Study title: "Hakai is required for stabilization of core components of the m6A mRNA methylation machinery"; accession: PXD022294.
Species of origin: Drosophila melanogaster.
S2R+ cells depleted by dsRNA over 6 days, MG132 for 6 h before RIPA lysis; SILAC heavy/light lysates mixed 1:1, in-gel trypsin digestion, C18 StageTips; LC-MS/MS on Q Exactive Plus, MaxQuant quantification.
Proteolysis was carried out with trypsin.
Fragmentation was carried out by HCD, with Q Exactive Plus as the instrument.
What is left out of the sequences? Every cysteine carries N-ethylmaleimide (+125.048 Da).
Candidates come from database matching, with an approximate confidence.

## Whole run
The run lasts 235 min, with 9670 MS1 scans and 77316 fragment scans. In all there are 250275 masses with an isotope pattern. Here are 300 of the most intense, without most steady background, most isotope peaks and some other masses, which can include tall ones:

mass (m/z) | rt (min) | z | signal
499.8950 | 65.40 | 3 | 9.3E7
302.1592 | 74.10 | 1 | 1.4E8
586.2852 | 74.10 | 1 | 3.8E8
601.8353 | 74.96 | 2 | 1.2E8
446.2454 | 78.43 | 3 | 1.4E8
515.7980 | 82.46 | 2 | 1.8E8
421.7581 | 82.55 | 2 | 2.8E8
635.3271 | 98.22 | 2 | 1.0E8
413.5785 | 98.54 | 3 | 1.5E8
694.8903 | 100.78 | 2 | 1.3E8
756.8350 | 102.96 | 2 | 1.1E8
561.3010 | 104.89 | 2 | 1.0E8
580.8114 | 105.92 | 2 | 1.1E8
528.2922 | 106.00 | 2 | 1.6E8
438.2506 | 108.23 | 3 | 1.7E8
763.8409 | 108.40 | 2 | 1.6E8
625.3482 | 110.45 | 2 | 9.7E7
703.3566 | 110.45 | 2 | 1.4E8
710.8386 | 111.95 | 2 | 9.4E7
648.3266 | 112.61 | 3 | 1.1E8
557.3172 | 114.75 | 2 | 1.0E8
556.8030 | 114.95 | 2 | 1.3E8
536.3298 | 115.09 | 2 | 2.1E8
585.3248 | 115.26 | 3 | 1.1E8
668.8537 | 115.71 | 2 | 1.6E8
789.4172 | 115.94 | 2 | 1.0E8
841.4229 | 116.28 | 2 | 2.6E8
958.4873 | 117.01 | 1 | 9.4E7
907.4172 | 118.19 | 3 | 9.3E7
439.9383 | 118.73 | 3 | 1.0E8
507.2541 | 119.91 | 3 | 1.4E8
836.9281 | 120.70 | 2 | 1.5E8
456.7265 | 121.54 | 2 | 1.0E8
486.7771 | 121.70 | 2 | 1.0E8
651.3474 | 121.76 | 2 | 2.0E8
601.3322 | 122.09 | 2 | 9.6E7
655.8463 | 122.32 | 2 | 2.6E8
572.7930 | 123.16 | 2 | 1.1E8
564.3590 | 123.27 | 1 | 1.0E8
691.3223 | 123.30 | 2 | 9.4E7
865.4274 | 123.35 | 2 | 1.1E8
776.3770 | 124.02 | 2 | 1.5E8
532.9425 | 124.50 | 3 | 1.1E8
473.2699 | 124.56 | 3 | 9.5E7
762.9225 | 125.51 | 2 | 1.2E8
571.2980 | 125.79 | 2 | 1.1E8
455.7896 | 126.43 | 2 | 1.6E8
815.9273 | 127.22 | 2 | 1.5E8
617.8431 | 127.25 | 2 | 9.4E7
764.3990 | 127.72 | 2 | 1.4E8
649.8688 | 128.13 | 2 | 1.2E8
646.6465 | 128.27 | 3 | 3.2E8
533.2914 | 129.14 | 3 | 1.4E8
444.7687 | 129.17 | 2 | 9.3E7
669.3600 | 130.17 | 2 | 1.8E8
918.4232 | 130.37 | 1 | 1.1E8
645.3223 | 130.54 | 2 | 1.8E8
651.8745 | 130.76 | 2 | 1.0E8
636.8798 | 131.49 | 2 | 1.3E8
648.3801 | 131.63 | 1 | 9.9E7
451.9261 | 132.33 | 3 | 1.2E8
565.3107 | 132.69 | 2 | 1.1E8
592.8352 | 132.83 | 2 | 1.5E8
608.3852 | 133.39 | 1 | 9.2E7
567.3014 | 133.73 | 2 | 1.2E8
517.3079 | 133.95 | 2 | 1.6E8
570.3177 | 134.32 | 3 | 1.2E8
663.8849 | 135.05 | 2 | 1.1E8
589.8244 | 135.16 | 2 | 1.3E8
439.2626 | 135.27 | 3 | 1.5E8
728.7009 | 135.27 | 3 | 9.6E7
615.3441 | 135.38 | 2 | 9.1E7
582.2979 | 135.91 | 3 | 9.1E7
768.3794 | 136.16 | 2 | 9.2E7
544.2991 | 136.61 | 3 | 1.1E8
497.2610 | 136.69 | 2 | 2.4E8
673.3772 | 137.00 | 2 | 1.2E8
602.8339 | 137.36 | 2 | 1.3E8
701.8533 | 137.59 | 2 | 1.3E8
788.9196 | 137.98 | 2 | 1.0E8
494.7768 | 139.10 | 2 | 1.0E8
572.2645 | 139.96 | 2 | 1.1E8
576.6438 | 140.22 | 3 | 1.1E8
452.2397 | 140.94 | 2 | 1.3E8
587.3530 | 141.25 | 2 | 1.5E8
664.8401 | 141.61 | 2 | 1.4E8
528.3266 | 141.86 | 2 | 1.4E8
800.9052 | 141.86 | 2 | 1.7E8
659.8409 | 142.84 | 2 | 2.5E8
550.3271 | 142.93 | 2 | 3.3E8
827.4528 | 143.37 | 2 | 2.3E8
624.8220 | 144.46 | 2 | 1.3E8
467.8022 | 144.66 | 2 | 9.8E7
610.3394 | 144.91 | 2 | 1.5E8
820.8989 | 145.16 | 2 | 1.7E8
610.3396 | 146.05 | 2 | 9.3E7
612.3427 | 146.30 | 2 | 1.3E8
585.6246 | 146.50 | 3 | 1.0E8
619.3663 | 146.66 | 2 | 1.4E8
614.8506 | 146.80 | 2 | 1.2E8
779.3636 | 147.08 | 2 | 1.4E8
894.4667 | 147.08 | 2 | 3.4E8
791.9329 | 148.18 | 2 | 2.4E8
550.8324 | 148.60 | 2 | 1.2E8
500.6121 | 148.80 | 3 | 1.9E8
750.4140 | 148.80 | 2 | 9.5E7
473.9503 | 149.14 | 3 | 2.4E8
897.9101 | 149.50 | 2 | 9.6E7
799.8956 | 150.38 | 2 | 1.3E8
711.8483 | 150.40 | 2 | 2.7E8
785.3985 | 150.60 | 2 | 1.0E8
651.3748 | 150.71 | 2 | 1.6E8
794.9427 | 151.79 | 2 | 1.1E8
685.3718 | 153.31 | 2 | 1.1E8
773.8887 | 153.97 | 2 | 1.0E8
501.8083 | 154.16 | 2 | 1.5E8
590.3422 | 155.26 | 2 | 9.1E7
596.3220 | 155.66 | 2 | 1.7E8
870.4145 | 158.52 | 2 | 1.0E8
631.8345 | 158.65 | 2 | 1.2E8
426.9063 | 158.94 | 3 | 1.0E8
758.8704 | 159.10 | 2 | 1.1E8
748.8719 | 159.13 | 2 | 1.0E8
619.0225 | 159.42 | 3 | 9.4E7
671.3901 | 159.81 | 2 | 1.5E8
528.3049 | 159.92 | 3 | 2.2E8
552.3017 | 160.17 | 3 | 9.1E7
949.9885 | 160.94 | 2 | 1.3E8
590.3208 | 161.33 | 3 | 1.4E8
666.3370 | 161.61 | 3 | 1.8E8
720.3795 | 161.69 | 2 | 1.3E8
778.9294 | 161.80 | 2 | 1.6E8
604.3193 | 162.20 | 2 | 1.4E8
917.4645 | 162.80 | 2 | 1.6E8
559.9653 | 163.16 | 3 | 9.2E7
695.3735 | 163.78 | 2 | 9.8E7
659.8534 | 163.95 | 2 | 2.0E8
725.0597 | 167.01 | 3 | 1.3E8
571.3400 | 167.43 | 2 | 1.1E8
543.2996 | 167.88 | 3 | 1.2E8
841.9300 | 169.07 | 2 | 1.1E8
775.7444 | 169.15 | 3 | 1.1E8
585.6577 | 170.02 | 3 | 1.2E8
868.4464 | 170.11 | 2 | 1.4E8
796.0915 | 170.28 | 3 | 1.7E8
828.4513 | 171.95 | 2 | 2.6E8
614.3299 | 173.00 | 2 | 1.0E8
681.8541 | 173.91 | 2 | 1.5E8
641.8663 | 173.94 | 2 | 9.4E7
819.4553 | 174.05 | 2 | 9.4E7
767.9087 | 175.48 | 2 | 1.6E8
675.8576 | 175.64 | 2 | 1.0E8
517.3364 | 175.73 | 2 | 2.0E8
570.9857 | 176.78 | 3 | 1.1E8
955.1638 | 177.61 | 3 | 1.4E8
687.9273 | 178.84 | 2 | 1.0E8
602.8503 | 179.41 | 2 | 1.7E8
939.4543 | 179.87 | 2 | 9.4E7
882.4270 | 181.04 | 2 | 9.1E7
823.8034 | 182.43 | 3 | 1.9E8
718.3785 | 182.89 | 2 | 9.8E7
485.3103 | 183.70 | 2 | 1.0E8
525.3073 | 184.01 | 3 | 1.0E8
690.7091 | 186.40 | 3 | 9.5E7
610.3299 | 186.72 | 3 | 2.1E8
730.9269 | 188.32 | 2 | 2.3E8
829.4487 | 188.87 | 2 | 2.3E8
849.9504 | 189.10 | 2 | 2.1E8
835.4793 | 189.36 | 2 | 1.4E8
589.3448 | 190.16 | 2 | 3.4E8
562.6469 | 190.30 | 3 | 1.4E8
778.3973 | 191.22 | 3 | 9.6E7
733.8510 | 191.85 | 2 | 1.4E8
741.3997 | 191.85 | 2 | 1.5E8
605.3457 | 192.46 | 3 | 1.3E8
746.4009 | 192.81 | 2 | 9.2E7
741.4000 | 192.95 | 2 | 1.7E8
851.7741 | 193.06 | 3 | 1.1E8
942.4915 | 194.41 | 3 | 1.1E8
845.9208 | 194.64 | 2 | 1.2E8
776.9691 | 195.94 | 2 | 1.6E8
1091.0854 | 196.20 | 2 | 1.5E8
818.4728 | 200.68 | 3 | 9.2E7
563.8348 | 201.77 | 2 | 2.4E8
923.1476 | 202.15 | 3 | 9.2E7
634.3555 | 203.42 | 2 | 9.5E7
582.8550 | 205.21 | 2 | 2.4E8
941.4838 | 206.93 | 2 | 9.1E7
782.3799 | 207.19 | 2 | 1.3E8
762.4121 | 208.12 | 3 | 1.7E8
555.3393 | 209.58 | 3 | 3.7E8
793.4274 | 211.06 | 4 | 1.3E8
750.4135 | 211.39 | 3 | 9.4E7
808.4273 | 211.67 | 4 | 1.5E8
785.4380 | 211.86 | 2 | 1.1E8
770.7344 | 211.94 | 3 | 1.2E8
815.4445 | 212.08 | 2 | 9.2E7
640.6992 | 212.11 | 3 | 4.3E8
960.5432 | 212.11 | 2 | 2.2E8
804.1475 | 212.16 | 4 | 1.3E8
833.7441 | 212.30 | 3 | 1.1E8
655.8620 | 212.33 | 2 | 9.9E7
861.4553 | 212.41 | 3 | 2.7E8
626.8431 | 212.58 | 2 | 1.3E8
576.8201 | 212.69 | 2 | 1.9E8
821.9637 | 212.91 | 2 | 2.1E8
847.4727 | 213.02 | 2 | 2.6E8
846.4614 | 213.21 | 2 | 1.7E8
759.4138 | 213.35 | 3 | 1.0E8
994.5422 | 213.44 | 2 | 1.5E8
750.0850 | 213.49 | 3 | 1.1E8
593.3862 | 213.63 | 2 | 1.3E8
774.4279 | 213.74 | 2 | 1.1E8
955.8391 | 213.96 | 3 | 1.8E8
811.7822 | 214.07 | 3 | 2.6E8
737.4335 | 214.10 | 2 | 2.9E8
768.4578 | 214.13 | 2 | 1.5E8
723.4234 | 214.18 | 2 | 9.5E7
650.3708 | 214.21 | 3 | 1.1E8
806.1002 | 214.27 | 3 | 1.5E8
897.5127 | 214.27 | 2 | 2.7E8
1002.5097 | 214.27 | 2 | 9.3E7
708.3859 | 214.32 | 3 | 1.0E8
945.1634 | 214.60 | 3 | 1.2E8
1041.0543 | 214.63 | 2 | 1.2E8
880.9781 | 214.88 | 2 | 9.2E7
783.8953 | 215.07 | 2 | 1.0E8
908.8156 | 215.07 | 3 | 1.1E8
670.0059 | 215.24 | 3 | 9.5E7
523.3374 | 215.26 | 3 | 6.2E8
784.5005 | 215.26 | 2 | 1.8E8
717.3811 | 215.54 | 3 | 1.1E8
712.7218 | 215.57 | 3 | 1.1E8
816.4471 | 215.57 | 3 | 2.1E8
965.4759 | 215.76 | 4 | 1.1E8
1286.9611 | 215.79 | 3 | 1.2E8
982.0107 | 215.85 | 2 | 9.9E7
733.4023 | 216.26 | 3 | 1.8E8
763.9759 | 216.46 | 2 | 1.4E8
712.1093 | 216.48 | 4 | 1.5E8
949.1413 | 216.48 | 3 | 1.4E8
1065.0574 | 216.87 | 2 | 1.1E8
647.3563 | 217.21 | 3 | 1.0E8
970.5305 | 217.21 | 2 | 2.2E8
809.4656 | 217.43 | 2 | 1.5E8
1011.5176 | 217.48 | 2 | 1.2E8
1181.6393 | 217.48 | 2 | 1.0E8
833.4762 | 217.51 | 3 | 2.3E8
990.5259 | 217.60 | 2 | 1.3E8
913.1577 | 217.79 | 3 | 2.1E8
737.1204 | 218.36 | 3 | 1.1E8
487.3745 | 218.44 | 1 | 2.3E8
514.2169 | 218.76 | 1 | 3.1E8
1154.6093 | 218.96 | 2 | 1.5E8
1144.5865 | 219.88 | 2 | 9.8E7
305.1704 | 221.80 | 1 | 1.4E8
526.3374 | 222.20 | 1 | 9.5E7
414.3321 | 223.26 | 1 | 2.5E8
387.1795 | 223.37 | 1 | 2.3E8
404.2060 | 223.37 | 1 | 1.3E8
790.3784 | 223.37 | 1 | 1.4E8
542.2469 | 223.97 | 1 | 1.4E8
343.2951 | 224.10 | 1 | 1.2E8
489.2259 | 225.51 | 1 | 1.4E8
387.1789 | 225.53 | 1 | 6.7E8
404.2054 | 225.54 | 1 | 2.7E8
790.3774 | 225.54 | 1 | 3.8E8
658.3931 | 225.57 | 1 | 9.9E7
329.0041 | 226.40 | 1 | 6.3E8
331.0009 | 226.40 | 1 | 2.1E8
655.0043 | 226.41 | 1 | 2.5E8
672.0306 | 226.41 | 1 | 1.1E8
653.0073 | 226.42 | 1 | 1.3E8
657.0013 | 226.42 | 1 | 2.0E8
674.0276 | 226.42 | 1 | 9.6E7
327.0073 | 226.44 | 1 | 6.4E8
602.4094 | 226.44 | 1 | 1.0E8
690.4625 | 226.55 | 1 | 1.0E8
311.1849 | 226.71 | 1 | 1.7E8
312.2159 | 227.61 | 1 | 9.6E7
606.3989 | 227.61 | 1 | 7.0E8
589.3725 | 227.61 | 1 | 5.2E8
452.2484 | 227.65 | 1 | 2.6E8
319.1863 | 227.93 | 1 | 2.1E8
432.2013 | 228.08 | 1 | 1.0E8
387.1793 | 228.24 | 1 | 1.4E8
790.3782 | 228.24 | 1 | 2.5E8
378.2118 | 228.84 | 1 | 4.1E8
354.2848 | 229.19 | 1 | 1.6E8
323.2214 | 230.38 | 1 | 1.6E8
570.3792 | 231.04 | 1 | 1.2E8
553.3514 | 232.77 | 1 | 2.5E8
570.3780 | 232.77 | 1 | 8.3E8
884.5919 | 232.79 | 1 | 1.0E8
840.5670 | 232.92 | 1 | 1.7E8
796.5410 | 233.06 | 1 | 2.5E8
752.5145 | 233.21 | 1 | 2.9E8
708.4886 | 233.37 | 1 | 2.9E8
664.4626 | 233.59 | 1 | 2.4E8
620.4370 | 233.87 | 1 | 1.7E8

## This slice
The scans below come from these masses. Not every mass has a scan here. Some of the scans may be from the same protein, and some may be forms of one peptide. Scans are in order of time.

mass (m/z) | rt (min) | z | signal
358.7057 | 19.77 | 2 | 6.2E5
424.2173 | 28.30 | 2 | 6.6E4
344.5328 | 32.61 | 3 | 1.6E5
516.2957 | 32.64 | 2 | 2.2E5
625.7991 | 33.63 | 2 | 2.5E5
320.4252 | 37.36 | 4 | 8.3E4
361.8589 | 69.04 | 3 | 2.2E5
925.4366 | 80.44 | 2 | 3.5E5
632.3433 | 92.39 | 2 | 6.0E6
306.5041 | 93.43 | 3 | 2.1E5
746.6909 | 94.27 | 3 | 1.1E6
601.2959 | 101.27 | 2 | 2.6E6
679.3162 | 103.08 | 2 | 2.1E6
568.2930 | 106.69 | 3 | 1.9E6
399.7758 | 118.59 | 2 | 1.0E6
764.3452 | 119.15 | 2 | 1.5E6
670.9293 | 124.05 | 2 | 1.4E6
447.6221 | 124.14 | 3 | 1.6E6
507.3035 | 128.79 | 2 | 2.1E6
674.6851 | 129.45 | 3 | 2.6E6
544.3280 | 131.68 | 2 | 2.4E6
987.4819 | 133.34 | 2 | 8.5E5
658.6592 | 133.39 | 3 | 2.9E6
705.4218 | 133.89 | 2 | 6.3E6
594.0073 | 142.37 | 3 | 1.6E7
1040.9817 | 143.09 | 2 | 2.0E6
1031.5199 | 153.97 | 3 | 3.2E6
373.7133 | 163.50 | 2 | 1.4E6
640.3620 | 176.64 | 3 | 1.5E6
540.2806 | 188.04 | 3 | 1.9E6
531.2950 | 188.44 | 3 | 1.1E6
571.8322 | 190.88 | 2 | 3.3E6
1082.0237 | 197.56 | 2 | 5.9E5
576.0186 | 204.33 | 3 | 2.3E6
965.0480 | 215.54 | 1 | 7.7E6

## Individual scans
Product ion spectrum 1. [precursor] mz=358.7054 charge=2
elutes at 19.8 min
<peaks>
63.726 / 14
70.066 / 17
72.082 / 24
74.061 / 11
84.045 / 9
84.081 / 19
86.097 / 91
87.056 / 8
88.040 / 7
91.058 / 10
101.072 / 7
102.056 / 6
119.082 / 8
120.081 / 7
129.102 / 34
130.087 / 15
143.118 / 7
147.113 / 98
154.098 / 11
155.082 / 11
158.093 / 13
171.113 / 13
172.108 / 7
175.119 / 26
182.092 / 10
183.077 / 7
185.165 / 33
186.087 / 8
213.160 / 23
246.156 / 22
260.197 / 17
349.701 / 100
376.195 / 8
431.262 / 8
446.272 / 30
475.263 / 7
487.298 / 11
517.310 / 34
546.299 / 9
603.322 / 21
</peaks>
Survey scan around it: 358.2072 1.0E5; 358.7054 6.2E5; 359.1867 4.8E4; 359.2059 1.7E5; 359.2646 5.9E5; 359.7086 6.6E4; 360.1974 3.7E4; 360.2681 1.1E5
Fragment matches: 175.119 [y1 +R], 246.156 [y2 +A], 446.272 [y4 +SL], 517.310 [y5 +A], 158.093 [y1-NH3], 182.092 [b2-H2O], 183.077 [b2-NH3], 101.072 [a1], 172.108 [a2], 349.701 [precursor-H2O(2+)], 84.045 [imm(Q-NH3)], 86.097 [imm(L/I)]
Interpretation: QAASLAR
How sure: 80%
Lower-ranked matches: none close

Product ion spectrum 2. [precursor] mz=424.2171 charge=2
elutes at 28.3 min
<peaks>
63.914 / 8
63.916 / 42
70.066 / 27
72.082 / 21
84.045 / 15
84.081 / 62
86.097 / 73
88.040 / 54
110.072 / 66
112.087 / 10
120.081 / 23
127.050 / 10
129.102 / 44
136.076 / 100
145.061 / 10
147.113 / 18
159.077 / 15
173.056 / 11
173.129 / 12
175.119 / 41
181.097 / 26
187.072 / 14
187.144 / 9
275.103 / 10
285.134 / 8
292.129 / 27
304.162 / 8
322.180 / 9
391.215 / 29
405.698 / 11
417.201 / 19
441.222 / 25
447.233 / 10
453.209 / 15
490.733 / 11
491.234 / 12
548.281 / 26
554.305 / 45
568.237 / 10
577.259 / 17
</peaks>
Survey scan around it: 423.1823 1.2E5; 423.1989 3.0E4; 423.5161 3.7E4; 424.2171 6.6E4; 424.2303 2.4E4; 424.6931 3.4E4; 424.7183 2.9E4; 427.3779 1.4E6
Fragment matches: 175.119 [y1 +R], 447.233 [y4 +NAS], 548.281 [y5 +T], 187.072 [b2 +DA], 322.180 [y6-H2O(2+)], 88.040 [a1], 159.077 [a2], 86.097 [imm(L/I)], 112.087 [imm(R-NH3)]
Interpretation: DALTNASR
How sure: 65%
Lower-ranked matches: none close

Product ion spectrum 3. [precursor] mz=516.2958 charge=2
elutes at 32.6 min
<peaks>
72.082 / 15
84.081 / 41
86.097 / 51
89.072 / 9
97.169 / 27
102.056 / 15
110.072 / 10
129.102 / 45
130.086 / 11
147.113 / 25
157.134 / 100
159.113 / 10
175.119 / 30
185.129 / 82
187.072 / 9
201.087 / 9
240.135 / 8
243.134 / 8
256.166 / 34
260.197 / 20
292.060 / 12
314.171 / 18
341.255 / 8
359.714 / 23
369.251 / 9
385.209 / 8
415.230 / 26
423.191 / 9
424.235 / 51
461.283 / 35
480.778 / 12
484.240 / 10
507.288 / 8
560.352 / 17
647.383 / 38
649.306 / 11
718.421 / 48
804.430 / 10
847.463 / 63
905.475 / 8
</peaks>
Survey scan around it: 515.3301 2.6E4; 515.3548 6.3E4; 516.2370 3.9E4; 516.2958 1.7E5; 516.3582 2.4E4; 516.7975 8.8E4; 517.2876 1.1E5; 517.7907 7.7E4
Fragment matches: 175.119 [y1 +R], 461.283 [y4 +GTK], 560.352 [y5 +V], 647.383 [y6 +S], 718.421 [y7 +A], 359.714 [y7(2+)], 847.463 [y8 +E], 424.235 [y8(2+)], 480.778 [y9(2+) +L], 185.129 [b2 +AL], 314.171 [b3 +E], 385.209 [b4 +A], 415.230 [y8-H2O(2+)], 157.134 [a2], 507.288 [precursor-H2O(2+)], 201.087 [int. EA], 243.134 [int. LE], 72.082 [imm(V)], 84.081 [imm(K-NH3)], 86.097 [imm(L/I)], 102.056 [imm(E)]
Interpretation: ALEASVGTKR
How sure: 99%
Lower-ranked matches: none close

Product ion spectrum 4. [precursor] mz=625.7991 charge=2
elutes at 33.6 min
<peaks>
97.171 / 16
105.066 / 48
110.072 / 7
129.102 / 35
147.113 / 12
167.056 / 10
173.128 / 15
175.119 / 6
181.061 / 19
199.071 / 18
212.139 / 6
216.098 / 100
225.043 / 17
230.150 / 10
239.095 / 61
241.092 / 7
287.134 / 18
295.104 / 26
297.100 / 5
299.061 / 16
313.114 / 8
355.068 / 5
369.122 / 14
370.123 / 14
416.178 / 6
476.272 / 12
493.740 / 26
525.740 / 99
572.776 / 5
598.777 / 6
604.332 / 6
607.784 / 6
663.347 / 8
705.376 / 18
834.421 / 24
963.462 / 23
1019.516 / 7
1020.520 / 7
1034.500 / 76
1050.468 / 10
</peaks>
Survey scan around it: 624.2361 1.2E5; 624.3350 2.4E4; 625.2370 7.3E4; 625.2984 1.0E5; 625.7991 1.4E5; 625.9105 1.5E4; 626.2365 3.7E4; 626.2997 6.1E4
Fragment matches: none made
Interpretation: unidentified

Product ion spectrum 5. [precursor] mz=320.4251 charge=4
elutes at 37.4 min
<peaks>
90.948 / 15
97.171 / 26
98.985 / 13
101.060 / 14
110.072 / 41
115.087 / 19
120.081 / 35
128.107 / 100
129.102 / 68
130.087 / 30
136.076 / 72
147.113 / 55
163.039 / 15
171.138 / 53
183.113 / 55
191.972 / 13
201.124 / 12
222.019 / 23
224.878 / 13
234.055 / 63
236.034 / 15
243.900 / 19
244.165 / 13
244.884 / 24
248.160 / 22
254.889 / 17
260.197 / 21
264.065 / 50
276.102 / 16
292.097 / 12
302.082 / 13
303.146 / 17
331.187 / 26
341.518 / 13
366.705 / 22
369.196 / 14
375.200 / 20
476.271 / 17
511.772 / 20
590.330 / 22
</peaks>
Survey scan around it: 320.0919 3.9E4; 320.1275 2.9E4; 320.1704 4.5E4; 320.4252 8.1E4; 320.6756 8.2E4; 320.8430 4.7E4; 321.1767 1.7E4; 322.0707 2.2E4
Fragment matches: 147.113 [y1 +K], 248.160 [y2 +T], 476.271 [y4 +EV], 129.102 [y1-H2O], 130.087 [y1-NH3]
Interpretation: KVKGDM(+15.99)QEVTK
How sure: 35%
Lower-ranked matches: FTANVNERSLK, 20%
More than one sequence is compatible with the scan.

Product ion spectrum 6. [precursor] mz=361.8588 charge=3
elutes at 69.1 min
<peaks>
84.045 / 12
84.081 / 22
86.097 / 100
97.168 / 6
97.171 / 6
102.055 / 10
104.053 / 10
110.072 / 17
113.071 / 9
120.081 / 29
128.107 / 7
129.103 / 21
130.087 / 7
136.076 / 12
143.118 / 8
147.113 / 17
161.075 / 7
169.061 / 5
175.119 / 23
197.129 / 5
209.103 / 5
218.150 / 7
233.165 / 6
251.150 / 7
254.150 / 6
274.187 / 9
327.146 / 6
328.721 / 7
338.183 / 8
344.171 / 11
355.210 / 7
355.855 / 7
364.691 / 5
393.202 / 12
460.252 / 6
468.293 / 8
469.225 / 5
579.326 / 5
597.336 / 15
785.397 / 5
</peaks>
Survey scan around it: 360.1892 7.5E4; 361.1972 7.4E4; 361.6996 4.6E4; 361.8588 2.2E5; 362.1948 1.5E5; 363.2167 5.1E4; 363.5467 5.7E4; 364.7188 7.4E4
Fragment matches: 147.113 [y1 +K], 218.150 [y2 +A], 355.210 [y3 +H], 468.293 [y4 +L], 597.336 [y5 +E], 364.691 [y6(2+) +M], 785.397 [y7 +G], 393.202 [y7(2+)], 129.103 [y1-H2O], 130.087 [y1-NH3], 579.326 [y5-H2O], 169.061 [b2-NH3], 338.183 [b4-H2O], 355.855 [precursor-H2O(3+)], 209.103 [int. HA], 251.150 [int. LH], 84.045 [imm(E-H2O)], 84.081 [imm(K-NH3)], 86.097 [imm(L/I)], 102.055 [imm(E)], 104.053 [imm(M)], 110.072 [imm(H)]
Interpretation: QGIGMELHAK
How sure: 99%
Lower-ranked matches: none close

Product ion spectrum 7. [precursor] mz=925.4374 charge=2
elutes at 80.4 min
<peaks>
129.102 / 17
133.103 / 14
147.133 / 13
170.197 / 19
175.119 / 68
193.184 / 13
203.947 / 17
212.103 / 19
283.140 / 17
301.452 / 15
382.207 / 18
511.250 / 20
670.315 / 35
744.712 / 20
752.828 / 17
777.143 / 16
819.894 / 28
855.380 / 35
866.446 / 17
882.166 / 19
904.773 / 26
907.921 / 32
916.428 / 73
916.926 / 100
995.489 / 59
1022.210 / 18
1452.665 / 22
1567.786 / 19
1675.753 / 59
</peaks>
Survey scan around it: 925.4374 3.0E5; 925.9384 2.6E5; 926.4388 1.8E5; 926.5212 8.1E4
Fragment matches: 175.119 [y1 +R], 866.446 [y7], 995.489 [y8 +E], 670.315 [y12(2+)], 819.894 [y15(2+) +AVE], 212.103 [b2 +NP], 283.140 [b3 +A], 382.207 [b4 +V], 511.250 [b5 +E], 855.380 [b9], 1675.753 [b16], 916.428 [precursor-H2O(2+)], 916.926 [precursor-NH3(2+)]
Interpretation: NPAVEAGTDEGLSYRDR
How sure: 90%
Lower-ranked matches: none close

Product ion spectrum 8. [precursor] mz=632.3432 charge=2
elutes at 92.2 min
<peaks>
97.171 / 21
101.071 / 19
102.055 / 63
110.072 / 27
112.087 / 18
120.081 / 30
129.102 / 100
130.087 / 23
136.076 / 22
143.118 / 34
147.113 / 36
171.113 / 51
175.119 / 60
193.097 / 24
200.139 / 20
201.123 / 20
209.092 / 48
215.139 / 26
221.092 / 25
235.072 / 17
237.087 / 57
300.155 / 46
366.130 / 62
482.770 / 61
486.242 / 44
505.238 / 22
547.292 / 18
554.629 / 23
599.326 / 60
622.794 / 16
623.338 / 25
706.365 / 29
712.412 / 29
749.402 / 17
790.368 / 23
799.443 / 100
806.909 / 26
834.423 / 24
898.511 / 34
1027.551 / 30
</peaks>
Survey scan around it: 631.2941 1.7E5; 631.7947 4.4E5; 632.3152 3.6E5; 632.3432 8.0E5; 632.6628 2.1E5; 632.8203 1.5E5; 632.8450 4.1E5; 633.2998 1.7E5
Fragment matches: none made
Interpretation: no confident match

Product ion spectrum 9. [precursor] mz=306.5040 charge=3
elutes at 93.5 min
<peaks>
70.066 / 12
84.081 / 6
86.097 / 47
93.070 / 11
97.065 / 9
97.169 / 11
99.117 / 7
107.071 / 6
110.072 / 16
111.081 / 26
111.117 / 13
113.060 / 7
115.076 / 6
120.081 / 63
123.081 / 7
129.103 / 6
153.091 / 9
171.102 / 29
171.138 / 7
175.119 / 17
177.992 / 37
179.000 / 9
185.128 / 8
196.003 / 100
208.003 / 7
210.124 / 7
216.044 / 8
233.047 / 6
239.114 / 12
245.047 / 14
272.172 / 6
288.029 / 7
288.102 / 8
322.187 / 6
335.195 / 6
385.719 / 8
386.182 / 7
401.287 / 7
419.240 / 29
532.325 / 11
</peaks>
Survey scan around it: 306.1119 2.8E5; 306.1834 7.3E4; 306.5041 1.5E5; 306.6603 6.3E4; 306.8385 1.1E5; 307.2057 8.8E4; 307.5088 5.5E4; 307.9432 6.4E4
Fragment matches: 175.119 [y1 +R], 322.187 [y2 +F], 419.240 [y3 +P], 210.124 [y3(2+)], 532.325 [y4 +L], 335.195 [y5(2+) +H], 385.719 [y6(2+) +T], 386.182 [b3 +FTH], 70.066 [imm(P)], 86.097 [imm(L/I)], 110.072 [imm(H)], 120.081 [imm(F)]
Interpretation: FTHLPFR
How sure: 99%
Lower-ranked matches: none close

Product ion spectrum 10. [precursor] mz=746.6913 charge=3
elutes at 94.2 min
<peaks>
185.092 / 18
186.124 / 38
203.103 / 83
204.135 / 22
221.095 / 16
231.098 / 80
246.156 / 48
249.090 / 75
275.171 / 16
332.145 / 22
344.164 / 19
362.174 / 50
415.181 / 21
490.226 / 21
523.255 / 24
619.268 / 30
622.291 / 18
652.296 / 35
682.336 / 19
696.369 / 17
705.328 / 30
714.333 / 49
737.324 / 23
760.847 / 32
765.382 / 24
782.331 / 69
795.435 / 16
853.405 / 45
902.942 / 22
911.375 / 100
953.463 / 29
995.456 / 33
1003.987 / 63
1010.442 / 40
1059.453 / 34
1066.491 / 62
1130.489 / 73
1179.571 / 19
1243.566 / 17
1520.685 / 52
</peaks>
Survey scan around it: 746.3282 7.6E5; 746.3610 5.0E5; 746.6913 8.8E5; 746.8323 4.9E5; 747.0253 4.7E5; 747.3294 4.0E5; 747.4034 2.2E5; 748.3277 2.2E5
Fragment matches: 246.156 [y2 +AR], 490.226 [y4 +ED], 619.268 [y5 +E], 782.331 [y6 +Y], 911.375 [y7 +E], 1010.442 [y8 +V], 1520.685 [y13], 760.847 [y13(2+)], 853.405 [y15(2+) +GK], 902.942 [y16(2+) +V], 953.463 [y17(2+) +T], 1003.987 [y18(2+) +T], 231.098 [b2 +TE], 332.145 [b3 +T], 415.181 [b4-H2O], 203.103 [a2], 186.124 [int. GK]
Interpretation: TETTVGKPIGNEVEYEEDAR picked at isotope +1
How sure: 99%
Lower-ranked matches: none close

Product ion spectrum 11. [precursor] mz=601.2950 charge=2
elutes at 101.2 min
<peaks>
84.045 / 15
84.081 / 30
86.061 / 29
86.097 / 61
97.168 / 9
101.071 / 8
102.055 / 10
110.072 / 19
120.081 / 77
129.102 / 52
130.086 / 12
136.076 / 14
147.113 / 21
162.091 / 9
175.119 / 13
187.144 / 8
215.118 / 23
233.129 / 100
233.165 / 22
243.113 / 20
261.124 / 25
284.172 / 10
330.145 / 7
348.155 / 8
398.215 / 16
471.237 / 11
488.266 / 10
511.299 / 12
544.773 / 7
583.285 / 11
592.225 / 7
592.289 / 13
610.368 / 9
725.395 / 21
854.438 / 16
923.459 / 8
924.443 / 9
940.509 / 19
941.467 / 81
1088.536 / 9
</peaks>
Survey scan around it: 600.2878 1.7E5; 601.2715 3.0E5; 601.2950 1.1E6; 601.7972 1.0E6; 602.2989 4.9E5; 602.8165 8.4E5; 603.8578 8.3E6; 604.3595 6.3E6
Fragment matches: none made
Interpretation: no confident match

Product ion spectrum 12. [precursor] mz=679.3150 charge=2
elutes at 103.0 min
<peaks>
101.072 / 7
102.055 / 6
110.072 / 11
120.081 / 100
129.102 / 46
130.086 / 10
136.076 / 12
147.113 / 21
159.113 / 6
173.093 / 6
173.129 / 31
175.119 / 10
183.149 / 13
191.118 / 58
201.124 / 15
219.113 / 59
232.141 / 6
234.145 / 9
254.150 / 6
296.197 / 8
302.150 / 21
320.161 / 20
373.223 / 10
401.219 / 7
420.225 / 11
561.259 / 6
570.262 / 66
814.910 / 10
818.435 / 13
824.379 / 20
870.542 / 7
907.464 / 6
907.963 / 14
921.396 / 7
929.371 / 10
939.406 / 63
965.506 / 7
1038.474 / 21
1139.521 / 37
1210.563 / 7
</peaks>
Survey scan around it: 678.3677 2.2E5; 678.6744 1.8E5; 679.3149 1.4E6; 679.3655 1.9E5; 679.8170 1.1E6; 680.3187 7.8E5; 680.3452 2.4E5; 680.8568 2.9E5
Fragment matches: 175.119 [y1 +R], 929.371 [y7], 1139.521 [y9 +PL], 570.262 [y9(2+)], 219.113 [b2 +AF], 561.259 [y9-H2O(2+)], 191.118 [a2], 101.072 [imm(Q)], 120.081 [imm(F)], 136.076 [imm(Y)]
Interpretation: AFPLDM(+15.99)SQYNR
How sure: 90%
Lower-ranked matches: none close

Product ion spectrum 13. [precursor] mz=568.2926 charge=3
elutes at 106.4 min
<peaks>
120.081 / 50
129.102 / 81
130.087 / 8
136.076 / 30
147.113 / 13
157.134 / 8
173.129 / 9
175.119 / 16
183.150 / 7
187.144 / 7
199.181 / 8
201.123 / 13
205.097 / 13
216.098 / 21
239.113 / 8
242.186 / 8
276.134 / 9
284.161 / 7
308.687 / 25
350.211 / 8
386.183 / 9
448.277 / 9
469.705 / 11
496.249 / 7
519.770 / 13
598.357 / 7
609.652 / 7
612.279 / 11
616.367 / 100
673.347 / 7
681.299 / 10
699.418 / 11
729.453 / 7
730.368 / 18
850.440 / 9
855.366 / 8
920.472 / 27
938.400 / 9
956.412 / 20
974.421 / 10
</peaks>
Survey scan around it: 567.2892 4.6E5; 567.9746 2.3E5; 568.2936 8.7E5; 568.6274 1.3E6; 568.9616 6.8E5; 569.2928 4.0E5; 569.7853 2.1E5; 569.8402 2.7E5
Fragment matches: none made
Interpretation: unidentified

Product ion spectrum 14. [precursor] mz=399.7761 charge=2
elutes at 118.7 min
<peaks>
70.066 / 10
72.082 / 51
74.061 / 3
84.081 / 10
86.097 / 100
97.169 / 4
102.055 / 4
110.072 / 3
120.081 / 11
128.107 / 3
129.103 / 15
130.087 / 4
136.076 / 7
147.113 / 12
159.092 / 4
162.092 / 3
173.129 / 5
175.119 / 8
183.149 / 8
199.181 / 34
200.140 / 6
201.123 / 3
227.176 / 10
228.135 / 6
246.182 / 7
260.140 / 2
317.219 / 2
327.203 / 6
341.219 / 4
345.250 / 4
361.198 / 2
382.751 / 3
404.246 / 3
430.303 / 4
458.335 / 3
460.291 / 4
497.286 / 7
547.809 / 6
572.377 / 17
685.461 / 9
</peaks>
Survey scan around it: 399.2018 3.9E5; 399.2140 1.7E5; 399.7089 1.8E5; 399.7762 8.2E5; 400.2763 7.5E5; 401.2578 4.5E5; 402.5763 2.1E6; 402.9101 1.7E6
Fragment matches: 147.113 [y1 +K], 246.182 [y2 +V], 345.250 [y3 +V], 458.335 [y4 +L], 572.377 [y5 +N], 685.461 [y6 +L], 227.176 [b2 +LL], 341.219 [b3 +N], 129.103 [y1-H2O], 130.087 [y1-NH3], 199.181 [a2], 200.140 [int. LN-CO], 228.135 [int. LN], 327.203 [int. NLV], 72.082 [imm(V)], 84.081 [imm(K-NH3)], 86.097 [imm(L/I)]
Interpretation: LLNLVVK
How sure: 99%
Lower-ranked matches: none close

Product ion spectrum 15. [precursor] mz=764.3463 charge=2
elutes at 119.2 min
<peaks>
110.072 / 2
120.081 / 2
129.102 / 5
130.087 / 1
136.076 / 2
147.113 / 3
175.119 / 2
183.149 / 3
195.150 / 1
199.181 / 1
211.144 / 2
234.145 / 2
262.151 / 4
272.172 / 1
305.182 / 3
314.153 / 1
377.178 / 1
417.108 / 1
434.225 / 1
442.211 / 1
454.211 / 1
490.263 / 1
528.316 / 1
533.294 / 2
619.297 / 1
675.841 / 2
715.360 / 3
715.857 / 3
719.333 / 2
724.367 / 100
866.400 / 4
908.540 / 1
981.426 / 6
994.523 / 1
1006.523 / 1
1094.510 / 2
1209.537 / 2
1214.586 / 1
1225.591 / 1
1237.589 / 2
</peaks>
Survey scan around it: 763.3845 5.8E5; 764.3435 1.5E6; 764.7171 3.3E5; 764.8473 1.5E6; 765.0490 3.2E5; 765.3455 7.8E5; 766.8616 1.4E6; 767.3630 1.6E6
Fragment matches: none made
Interpretation: unidentified
Part of the spectrum fits: NGM(+15.99)DLDFNDLDSR/2 at m/z 764.32, with 175.119 [y1], 262.151 [y2], 377.178 [y3], 490.263 [y4], 719.333 [y6], 866.400 [y7], 981.426 [y8], 1094.510 [y9], 1209.537 [y10]

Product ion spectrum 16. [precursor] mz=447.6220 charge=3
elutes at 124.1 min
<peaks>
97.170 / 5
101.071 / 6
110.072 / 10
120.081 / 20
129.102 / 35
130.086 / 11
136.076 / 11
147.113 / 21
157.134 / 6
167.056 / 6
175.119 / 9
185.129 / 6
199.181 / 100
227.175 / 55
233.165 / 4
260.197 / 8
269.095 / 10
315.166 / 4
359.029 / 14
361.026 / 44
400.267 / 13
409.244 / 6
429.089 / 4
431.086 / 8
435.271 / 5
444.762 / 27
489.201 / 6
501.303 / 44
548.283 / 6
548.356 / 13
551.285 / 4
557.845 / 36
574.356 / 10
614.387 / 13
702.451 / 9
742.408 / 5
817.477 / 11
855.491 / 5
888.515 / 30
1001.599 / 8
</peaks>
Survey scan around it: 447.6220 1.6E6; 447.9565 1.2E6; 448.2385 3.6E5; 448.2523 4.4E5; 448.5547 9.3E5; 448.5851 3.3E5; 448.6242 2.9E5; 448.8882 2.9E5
Fragment matches: 147.113 [y1 +K], 260.197 [y2 +L], 574.356 [y5 +SQV], 702.451 [y6 +K], 817.477 [y7 +D], 409.244 [y7(2+)], 888.515 [y8 +A], 444.762 [y8(2+)], 1001.599 [y9 +L], 501.303 [y9(2+)], 557.845 [y10(2+) +I], 614.387 [y11(2+) +L], 227.175 [b2 +LL], 129.102 [y1-H2O], 130.086 [y1-NH3], 199.181 [a2], 157.134 [int. LA-CO], 185.129 [int. LA], 315.166 [int. ADK], 101.071 [imm(Q)]
Interpretation: LLILADKSQVLK
How sure: 99%
Lower-ranked matches: none close

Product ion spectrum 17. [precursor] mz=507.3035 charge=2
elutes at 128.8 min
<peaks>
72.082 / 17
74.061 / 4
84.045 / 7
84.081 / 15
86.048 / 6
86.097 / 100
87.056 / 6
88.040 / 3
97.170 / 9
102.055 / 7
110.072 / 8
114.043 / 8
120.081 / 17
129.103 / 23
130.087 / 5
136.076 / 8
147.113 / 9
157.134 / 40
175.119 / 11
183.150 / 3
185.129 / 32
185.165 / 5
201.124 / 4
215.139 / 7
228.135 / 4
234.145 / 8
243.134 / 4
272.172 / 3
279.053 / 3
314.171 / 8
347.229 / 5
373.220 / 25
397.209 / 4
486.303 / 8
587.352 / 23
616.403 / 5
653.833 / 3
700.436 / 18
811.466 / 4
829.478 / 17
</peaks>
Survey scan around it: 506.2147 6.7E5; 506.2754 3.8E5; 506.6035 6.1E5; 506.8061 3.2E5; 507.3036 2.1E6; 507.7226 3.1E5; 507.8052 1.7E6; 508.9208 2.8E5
Fragment matches: 175.119 [y1 +R], 373.220 [y3 +PT], 486.303 [y4 +I], 587.352 [y5 +T], 700.436 [y6 +L], 829.478 [y7 +E], 185.129 [b2 +AL], 314.171 [b3 +E], 811.466 [y7-H2O], 157.134 [a2], 215.139 [int. LT], 243.134 [int. LE], 74.061 [imm(T)], 84.045 [imm(E-H2O)], 86.097 [imm(L/I)], 102.055 [imm(E)]
Interpretation: ALELTIPTR
How sure: 99%
Lower-ranked matches: none close

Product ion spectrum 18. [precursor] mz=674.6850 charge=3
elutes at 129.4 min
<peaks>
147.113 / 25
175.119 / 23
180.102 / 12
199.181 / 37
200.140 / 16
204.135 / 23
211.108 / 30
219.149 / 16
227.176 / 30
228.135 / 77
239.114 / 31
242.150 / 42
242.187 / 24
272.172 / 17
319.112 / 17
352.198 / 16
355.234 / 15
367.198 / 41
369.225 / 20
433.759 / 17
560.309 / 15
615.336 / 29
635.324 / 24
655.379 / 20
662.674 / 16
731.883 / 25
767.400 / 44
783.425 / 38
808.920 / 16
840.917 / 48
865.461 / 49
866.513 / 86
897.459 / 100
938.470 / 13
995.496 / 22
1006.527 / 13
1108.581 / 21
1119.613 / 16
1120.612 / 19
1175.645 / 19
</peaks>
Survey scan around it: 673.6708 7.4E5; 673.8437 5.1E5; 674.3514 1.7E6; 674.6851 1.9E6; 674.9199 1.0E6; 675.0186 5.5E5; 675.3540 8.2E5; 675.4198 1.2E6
Fragment matches: none made
Interpretation: no confident match

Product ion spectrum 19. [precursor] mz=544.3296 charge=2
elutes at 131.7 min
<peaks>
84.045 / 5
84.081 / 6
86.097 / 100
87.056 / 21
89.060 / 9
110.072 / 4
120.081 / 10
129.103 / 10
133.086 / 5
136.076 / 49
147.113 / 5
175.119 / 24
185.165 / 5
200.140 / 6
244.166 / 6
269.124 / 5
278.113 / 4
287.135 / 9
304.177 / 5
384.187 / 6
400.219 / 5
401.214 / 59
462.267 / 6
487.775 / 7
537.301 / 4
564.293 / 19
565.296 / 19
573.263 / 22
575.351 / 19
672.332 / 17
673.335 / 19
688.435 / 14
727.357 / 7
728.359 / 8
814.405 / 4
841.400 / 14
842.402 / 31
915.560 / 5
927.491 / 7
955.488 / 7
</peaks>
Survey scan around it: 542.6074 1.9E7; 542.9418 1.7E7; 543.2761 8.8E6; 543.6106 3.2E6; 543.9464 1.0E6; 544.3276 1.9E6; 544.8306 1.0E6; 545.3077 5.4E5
Fragment matches: 175.119 [y1 +R], 462.267 [y4 +SSL], 575.351 [y5 +I], 688.435 [y6 +I], 915.560 [y8 +NL], 287.135 [b3 +ATN], 400.219 [b4 +L], 269.124 [b3-H2O], 86.097 [imm(L/I)], 87.056 [imm(N)]
Interpretation: ATNLIISSLR
How sure: 99%
Lower-ranked matches: none close

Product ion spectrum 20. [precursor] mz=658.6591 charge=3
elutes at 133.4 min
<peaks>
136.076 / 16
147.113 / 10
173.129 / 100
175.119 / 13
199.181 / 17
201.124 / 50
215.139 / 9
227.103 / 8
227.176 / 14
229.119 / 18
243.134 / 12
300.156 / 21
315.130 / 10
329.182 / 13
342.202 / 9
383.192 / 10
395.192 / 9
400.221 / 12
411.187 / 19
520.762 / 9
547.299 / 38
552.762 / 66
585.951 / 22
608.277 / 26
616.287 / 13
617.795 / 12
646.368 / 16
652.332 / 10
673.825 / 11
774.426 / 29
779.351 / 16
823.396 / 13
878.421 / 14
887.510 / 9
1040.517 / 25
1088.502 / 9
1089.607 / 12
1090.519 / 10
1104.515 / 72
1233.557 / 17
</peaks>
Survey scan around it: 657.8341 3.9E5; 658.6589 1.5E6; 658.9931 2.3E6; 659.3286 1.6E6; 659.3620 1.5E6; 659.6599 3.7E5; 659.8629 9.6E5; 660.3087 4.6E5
Fragment matches: 147.113 [y1 +K], 616.287 [y5], 779.351 [y6 +Y], 878.421 [y7 +V], 1104.515 [y9 +PE], 552.762 [y9(2+)], 1233.557 [y10 +E], 673.825 [y11(2+) +L], 823.396 [y14(2+) +ADL], 201.124 [b2 +SL], 329.182 [b3 +Q], 400.221 [b4 +A], 1040.517 [y9-CH4SO], 520.762 [y9-CH4SO(2+)], 608.277 [y10-H2O(2+)], 383.192 [b4-NH3], 173.129 [a2], 199.181 [int. LL-CO], 215.139 [int. LE-CO], 227.103 [int. EP], 227.176 [int. LL], 229.119 [int. DL], 243.134 [int. LE], 300.156 [int. ADL], 315.130 [int. QAD], 342.202 [int. DLL], 136.076 [imm(Y)]
Interpretation: SLQADLLEPEVYHM(+15.99)NAK
How sure: 99%
Lower-ranked matches: none close

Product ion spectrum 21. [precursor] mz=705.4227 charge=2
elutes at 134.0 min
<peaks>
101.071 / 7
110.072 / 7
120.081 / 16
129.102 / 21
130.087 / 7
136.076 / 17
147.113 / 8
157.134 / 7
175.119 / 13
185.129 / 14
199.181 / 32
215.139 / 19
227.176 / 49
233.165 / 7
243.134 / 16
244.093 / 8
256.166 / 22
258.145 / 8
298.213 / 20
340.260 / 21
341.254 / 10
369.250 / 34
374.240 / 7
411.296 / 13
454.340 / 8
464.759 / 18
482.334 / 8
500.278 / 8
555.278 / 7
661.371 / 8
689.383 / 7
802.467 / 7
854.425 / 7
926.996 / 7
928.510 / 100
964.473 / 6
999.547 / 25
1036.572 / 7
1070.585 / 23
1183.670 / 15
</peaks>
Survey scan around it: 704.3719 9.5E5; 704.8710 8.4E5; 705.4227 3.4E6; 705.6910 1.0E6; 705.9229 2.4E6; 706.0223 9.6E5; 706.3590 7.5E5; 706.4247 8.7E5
Fragment matches: 147.113 [y1 +K], 374.240 [y3 +VQ], 928.510 [y9], 464.759 [y9(2+)], 999.547 [y10 +A], 500.278 [y10(2+)], 1070.585 [y11 +A], 1183.670 [y12 +L], 227.176 [b2 +LL], 340.260 [b3 +L], 411.296 [b4 +A], 482.334 [b5 +A], 129.102 [y1-H2O], 130.087 [y1-NH3], 258.145 [y2-NH3], 199.181 [a2], 454.340 [a5], 157.134 [int. LA-CO], 185.129 [int. LA], 256.166 [int. LAA], 298.213 [int. LLA], 369.250 [int. LLAA], 555.278 [int. PASEGI], 101.071 [imm(Q)]
Interpretation: LLLAAPASEGIVQK
How sure: 90%
Lower-ranked matches: none close

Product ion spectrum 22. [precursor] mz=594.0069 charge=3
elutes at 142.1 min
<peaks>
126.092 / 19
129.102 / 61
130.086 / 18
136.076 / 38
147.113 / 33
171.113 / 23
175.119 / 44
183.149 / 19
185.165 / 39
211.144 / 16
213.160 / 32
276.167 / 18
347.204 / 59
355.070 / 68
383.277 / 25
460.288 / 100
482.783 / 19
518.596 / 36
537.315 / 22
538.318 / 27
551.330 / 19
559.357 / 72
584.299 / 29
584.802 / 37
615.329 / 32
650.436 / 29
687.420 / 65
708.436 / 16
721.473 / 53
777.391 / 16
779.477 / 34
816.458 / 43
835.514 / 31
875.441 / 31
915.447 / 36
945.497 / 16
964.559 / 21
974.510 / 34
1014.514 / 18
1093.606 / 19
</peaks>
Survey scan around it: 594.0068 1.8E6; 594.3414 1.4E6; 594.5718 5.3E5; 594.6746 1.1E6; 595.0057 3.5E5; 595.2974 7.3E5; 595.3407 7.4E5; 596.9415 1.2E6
Fragment matches: 147.113 [y1 +K], 129.102 [b2(2+) +KK], 835.514 [b7], 964.559 [b8 +E], 482.783 [b8(2+)], 1093.606 [b9 +E], 130.086 [y1-NH3]
Interpretation: KKPQKPQEEVTEIPK picked at isotope +1
How sure: 60%
Lower-ranked matches: none close

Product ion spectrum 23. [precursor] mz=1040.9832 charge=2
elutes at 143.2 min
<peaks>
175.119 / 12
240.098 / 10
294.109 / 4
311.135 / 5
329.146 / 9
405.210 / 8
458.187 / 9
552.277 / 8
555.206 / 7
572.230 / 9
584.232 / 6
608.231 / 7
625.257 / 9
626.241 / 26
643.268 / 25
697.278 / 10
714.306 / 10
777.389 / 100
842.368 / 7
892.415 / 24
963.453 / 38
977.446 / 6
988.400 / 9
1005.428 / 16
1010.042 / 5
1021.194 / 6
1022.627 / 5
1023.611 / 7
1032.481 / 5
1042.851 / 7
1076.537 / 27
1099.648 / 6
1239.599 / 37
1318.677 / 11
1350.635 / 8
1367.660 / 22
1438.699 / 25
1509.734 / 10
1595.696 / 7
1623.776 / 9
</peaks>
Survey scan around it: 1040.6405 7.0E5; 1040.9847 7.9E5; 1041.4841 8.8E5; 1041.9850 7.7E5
Fragment matches: none made
Interpretation: unknown

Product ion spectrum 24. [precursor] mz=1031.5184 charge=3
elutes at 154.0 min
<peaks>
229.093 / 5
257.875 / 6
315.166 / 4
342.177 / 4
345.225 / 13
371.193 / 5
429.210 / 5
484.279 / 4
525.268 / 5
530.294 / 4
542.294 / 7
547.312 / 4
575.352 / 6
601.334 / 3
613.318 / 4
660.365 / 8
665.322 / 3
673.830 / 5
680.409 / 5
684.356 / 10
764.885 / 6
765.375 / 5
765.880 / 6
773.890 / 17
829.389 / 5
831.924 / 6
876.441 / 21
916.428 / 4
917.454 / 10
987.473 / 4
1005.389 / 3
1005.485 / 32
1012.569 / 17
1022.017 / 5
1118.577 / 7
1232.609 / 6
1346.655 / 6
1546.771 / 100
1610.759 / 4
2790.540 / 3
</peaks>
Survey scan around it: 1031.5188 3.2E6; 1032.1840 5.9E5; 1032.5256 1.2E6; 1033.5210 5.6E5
Fragment matches: none made
Interpretation: none found

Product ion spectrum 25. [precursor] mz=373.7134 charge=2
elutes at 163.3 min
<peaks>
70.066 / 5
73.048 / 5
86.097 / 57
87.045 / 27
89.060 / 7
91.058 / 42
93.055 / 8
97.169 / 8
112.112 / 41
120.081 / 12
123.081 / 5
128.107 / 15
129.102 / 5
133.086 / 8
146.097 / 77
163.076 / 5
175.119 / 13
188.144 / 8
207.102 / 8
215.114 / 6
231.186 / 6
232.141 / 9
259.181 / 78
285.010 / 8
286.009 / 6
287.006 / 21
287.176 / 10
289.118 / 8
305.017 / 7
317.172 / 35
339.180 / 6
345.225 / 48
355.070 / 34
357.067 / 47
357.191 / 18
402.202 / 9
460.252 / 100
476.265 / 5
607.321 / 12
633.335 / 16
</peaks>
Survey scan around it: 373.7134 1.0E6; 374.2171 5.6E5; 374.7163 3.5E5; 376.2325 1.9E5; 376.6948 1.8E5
Fragment matches: none made
Interpretation: unassigned

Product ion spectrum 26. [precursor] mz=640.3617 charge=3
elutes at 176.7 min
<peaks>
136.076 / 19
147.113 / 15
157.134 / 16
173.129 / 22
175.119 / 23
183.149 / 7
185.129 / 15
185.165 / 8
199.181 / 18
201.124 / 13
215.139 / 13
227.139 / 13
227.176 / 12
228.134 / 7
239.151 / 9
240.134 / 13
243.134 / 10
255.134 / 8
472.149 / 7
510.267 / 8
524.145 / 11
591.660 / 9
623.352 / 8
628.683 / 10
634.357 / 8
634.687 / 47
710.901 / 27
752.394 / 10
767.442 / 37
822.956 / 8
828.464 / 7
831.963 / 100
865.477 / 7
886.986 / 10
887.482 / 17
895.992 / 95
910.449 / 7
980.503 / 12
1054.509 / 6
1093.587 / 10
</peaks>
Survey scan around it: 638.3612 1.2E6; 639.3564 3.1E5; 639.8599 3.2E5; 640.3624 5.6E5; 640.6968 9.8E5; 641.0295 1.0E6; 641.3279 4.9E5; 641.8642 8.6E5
Fragment matches: 175.119 [y1 +R], 710.901 [y12(2+)], 767.442 [y13(2+) +L], 831.963 [y14(2+) +E], 895.992 [y15(2+) +Q], 822.956 [y14-H2O(2+)], 886.986 [y15-H2O(2+)], 887.482 [y15-NH3(2+)], 239.151 [b2-H2O], 240.134 [b2-NH3], 634.357 [precursor-H2O(3+)], 634.687 [precursor-NH3(3+)], 173.129 [int. LS-CO], 201.124 [int. LS], 215.139 [int. EL-CO], 228.134 [int. VQ], 243.134 [int. EL]
Interpretation: KQELSSVQVLESFIRR
How sure: 90%
Lower-ranked matches: none close

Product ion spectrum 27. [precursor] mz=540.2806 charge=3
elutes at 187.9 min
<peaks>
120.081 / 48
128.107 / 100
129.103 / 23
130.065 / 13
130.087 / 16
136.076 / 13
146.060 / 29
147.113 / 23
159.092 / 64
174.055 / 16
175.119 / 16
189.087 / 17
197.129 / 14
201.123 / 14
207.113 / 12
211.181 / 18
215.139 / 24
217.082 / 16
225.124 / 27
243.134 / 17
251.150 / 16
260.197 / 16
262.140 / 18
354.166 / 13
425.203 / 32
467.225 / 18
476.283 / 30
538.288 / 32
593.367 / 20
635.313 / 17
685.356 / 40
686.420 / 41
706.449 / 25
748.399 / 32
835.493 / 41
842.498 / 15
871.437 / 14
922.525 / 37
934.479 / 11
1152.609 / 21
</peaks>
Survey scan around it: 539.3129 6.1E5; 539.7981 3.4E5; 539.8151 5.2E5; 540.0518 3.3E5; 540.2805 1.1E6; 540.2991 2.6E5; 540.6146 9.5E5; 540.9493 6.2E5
Fragment matches: 147.113 [y1 +K], 262.140 [y2 +D], 425.203 [y3 +Y], 538.288 [y4 +L], 685.356 [y5 +F], 871.437 [y6 +W], 1152.609 [y9 +PAL], 217.082 [b2 +SE], 467.225 [b4 +LH], 635.313 [b6 +PA], 748.399 [b7 +L], 934.479 [b8 +W], 129.103 [y1-H2O], 130.087 [y1-NH3], 189.087 [a2], 215.139 [int. EL-CO], 225.124 [int. EL-H2O], 243.134 [int. EL], 251.150 [int. LH], 120.081 [imm(F)], 136.076 [imm(Y)], 159.092 [imm(W)]
Interpretation: SELHPALWFLYDK
How sure: 99%
Lower-ranked matches: none close

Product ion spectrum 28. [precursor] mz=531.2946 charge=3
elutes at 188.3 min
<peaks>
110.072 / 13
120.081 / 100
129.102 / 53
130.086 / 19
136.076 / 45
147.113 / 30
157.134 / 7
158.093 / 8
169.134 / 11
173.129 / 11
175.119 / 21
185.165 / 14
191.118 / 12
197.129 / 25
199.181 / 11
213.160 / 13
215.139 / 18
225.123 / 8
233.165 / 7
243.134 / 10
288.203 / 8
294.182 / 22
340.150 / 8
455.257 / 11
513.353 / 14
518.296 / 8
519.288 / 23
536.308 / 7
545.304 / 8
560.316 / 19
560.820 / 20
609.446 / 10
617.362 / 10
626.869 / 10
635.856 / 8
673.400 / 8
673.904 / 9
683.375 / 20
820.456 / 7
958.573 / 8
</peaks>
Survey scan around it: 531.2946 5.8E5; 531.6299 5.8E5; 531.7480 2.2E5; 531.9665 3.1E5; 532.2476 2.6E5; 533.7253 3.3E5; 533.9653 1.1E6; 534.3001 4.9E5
Fragment matches: none made
Interpretation: unknown

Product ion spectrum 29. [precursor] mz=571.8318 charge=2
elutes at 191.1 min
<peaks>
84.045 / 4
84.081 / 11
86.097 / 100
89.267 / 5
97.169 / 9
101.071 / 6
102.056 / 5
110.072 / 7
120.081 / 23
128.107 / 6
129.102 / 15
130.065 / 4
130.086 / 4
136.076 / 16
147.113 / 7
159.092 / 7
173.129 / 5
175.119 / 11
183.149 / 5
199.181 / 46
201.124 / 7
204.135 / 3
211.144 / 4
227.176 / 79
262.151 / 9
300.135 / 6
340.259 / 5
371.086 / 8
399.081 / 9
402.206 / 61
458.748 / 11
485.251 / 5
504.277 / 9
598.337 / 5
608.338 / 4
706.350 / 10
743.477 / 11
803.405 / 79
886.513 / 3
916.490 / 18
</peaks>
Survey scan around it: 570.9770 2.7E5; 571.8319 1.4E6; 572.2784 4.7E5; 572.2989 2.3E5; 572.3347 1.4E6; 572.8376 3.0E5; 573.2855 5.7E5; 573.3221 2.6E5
Fragment matches: none made
Interpretation: no peptide assigned

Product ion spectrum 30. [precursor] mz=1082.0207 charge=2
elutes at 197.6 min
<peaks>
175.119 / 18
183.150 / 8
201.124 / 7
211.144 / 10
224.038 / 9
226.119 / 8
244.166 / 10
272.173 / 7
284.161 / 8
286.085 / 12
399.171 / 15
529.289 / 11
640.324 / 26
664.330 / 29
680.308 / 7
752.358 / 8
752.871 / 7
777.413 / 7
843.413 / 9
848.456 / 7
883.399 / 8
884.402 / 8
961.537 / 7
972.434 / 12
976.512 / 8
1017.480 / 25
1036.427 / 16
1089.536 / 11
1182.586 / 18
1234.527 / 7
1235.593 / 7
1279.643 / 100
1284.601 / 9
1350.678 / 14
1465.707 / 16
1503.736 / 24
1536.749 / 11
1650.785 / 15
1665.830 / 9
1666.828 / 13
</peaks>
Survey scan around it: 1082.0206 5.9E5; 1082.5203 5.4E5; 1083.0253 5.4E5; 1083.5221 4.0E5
Fragment matches: 175.119 [y1 +R], 529.289 [y4 +PWA], 843.413 [y7 +ENA], 1182.586 [y10 +PLE], 1279.643 [y11 +P], 640.324 [y11(2+)], 1350.678 [y12 +A], 1465.707 [y13 +D], 1536.749 [y14 +A], 1650.785 [y15 +N], 286.085 [b2 +GC], 399.171 [b3 +I], 883.399 [b8], 680.308 [b6-NH3], 183.150 [int. PL-CO], 211.144 [int. PL], 884.402 [b8+i]
Interpretation: GCILNADAPPLEENAPWAR picked at isotope +1
How sure: 99%
Lower-ranked matches: none close

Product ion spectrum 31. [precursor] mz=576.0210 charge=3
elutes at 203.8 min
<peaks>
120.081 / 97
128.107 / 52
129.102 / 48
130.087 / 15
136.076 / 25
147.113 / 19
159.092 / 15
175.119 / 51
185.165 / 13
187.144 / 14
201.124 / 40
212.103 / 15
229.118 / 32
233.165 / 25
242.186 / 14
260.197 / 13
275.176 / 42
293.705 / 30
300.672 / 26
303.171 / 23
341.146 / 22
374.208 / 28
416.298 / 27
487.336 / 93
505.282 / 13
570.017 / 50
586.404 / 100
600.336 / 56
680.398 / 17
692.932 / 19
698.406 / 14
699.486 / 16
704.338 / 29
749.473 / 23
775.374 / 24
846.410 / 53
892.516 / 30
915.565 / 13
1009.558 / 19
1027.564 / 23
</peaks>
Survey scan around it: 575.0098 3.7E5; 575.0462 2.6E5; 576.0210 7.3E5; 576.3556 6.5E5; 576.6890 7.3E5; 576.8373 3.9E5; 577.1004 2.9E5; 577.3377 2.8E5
Fragment matches: 175.119 [y1 +R], 416.298 [y3 +IK], 487.336 [y4 +A], 586.404 [y5 +V], 293.705 [y5(2+)], 699.486 [y6 +L], 915.565 [y8 +DT], 692.932 [y12(2+)], 749.473 [y13(2+) +L], 229.118 [b2 +EV], 698.406 [b6], 1027.564 [b9 +LDT], 680.398 [b6-H2O], 1009.558 [b9-H2O], 505.282 [b9-H2O(2+)], 201.124 [a2], 570.017 [precursor-H2O(3+)], 242.186 [int. LK]
Interpretation: EVLKEVLDTLVAIKR
How sure: 99%
Lower-ranked matches: none close

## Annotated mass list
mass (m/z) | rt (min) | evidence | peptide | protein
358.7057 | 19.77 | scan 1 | QAASLAR (uncertain) | -
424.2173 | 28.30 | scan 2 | DALTNASR (uncertain) | Uncharacterized protein, isoform D (A0A023GRW3), if the peptide is right
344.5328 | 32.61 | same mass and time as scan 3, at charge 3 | ALEASVGTKR | Uncharacterized protein, isoform D (A0A023GRW3)
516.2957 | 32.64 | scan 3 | ALEASVGTKR | Uncharacterized protein, isoform D (A0A023GRW3)
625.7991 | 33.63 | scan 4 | unassigned | -
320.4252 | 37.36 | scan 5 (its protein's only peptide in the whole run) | KVKGDM(+15.99)QEVTK (only a guess) | sls, if the peptide is right (rests on one peptide)
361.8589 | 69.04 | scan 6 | QGIGMELHAK | CPT2
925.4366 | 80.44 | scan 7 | NPAVEAGTDEGLSYRDR | Uncharacterized protein, isoform D (A0A023GRW3)
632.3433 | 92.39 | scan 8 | unassigned | -
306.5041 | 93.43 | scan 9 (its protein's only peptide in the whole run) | FTHLPFR | LD43035p (Q8T007) (rests on one peptide)
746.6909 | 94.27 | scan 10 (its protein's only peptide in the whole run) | TETTVGKPIGNEVEYEEDAR picked at isotope +1 | Uncharacterized protein, isoform D (A0A0B4KF34) (rests on one peptide)
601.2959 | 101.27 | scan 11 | unassigned | -
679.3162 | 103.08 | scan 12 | AFPLDM(+15.99)SQYNR | CPT2
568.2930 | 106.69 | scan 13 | unassigned | -
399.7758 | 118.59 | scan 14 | LLNLVVK | ssp3
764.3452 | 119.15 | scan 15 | unassigned | -
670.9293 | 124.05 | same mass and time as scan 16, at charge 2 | LLILADKSQVLK | Br140
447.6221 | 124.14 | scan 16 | LLILADKSQVLK | Br140
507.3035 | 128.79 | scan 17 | ALELTIPTR | ssp3
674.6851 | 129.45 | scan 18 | unassigned | -
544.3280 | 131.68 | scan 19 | ATNLIISSLR | CPT2
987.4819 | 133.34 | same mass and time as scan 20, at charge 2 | SLQADLLEPEVYHM(+15.99)NAK | CPT2
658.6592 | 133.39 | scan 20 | SLQADLLEPEVYHM(+15.99)NAK | CPT2
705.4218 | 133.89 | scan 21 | LLLAAPASEGIVQK | Br140
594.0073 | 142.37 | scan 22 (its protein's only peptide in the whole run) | KKPQKPQEEVTEIPK picked at isotope +1 (uncertain) | sls, if the peptide is right (rests on one peptide)
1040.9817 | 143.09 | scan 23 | unassigned | -
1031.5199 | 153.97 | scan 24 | unassigned | -
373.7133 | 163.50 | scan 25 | unassigned | -
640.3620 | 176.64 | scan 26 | KQELSSVQVLESFIRR | LD05247p (Q7K2E1)
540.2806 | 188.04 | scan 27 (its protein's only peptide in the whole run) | SELHPALWFLYDK | Uncharacterized protein, isoform D (A0A0B4KF34) (rests on one peptide)
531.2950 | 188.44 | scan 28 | unassigned | -
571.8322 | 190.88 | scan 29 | unassigned | -
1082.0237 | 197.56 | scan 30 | GCILNADAPPLEENAPWAR picked at isotope +1 | Br140
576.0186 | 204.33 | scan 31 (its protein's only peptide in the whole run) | EVLKEVLDTLVAIKR | Vps50 (rests on one peptide)
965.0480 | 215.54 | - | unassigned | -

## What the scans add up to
- Scans 3 and 7: 2 peptides of Uncharacterized protein, isoform D (Dmel\CG4896, A0A023GRW3). These scans cover residues 758-767 and 816-832 of its 949 residues. Scan 2 may belong here too.
- Scans 6, 12, 19 and 20: 4 peptides of SD01848p (CPT2, Q8MQY1). These scans cover residues 114-123, 177-186, 190-206 and 234-244 of its 696 residues.
- Scans 10 and 27: 2 peptides of Uncharacterized protein, isoform D (CG12167, A0A0B4KF34). These scans cover residues 53-72 and 433-445 of its 835 residues.
- Scans 14 and 17: 2 peptides of LD01527p (ssp3, Q9VJ35). These scans cover residues 1234-1242 and 1327-1333 of its 1732 residues.
- Scans 16, 21 and 30: 3 peptides of Bromodomain-containing protein homolog (Br140, Q7JVP4). These scans cover residues 163-181 and 746-771 of its 1430 residues.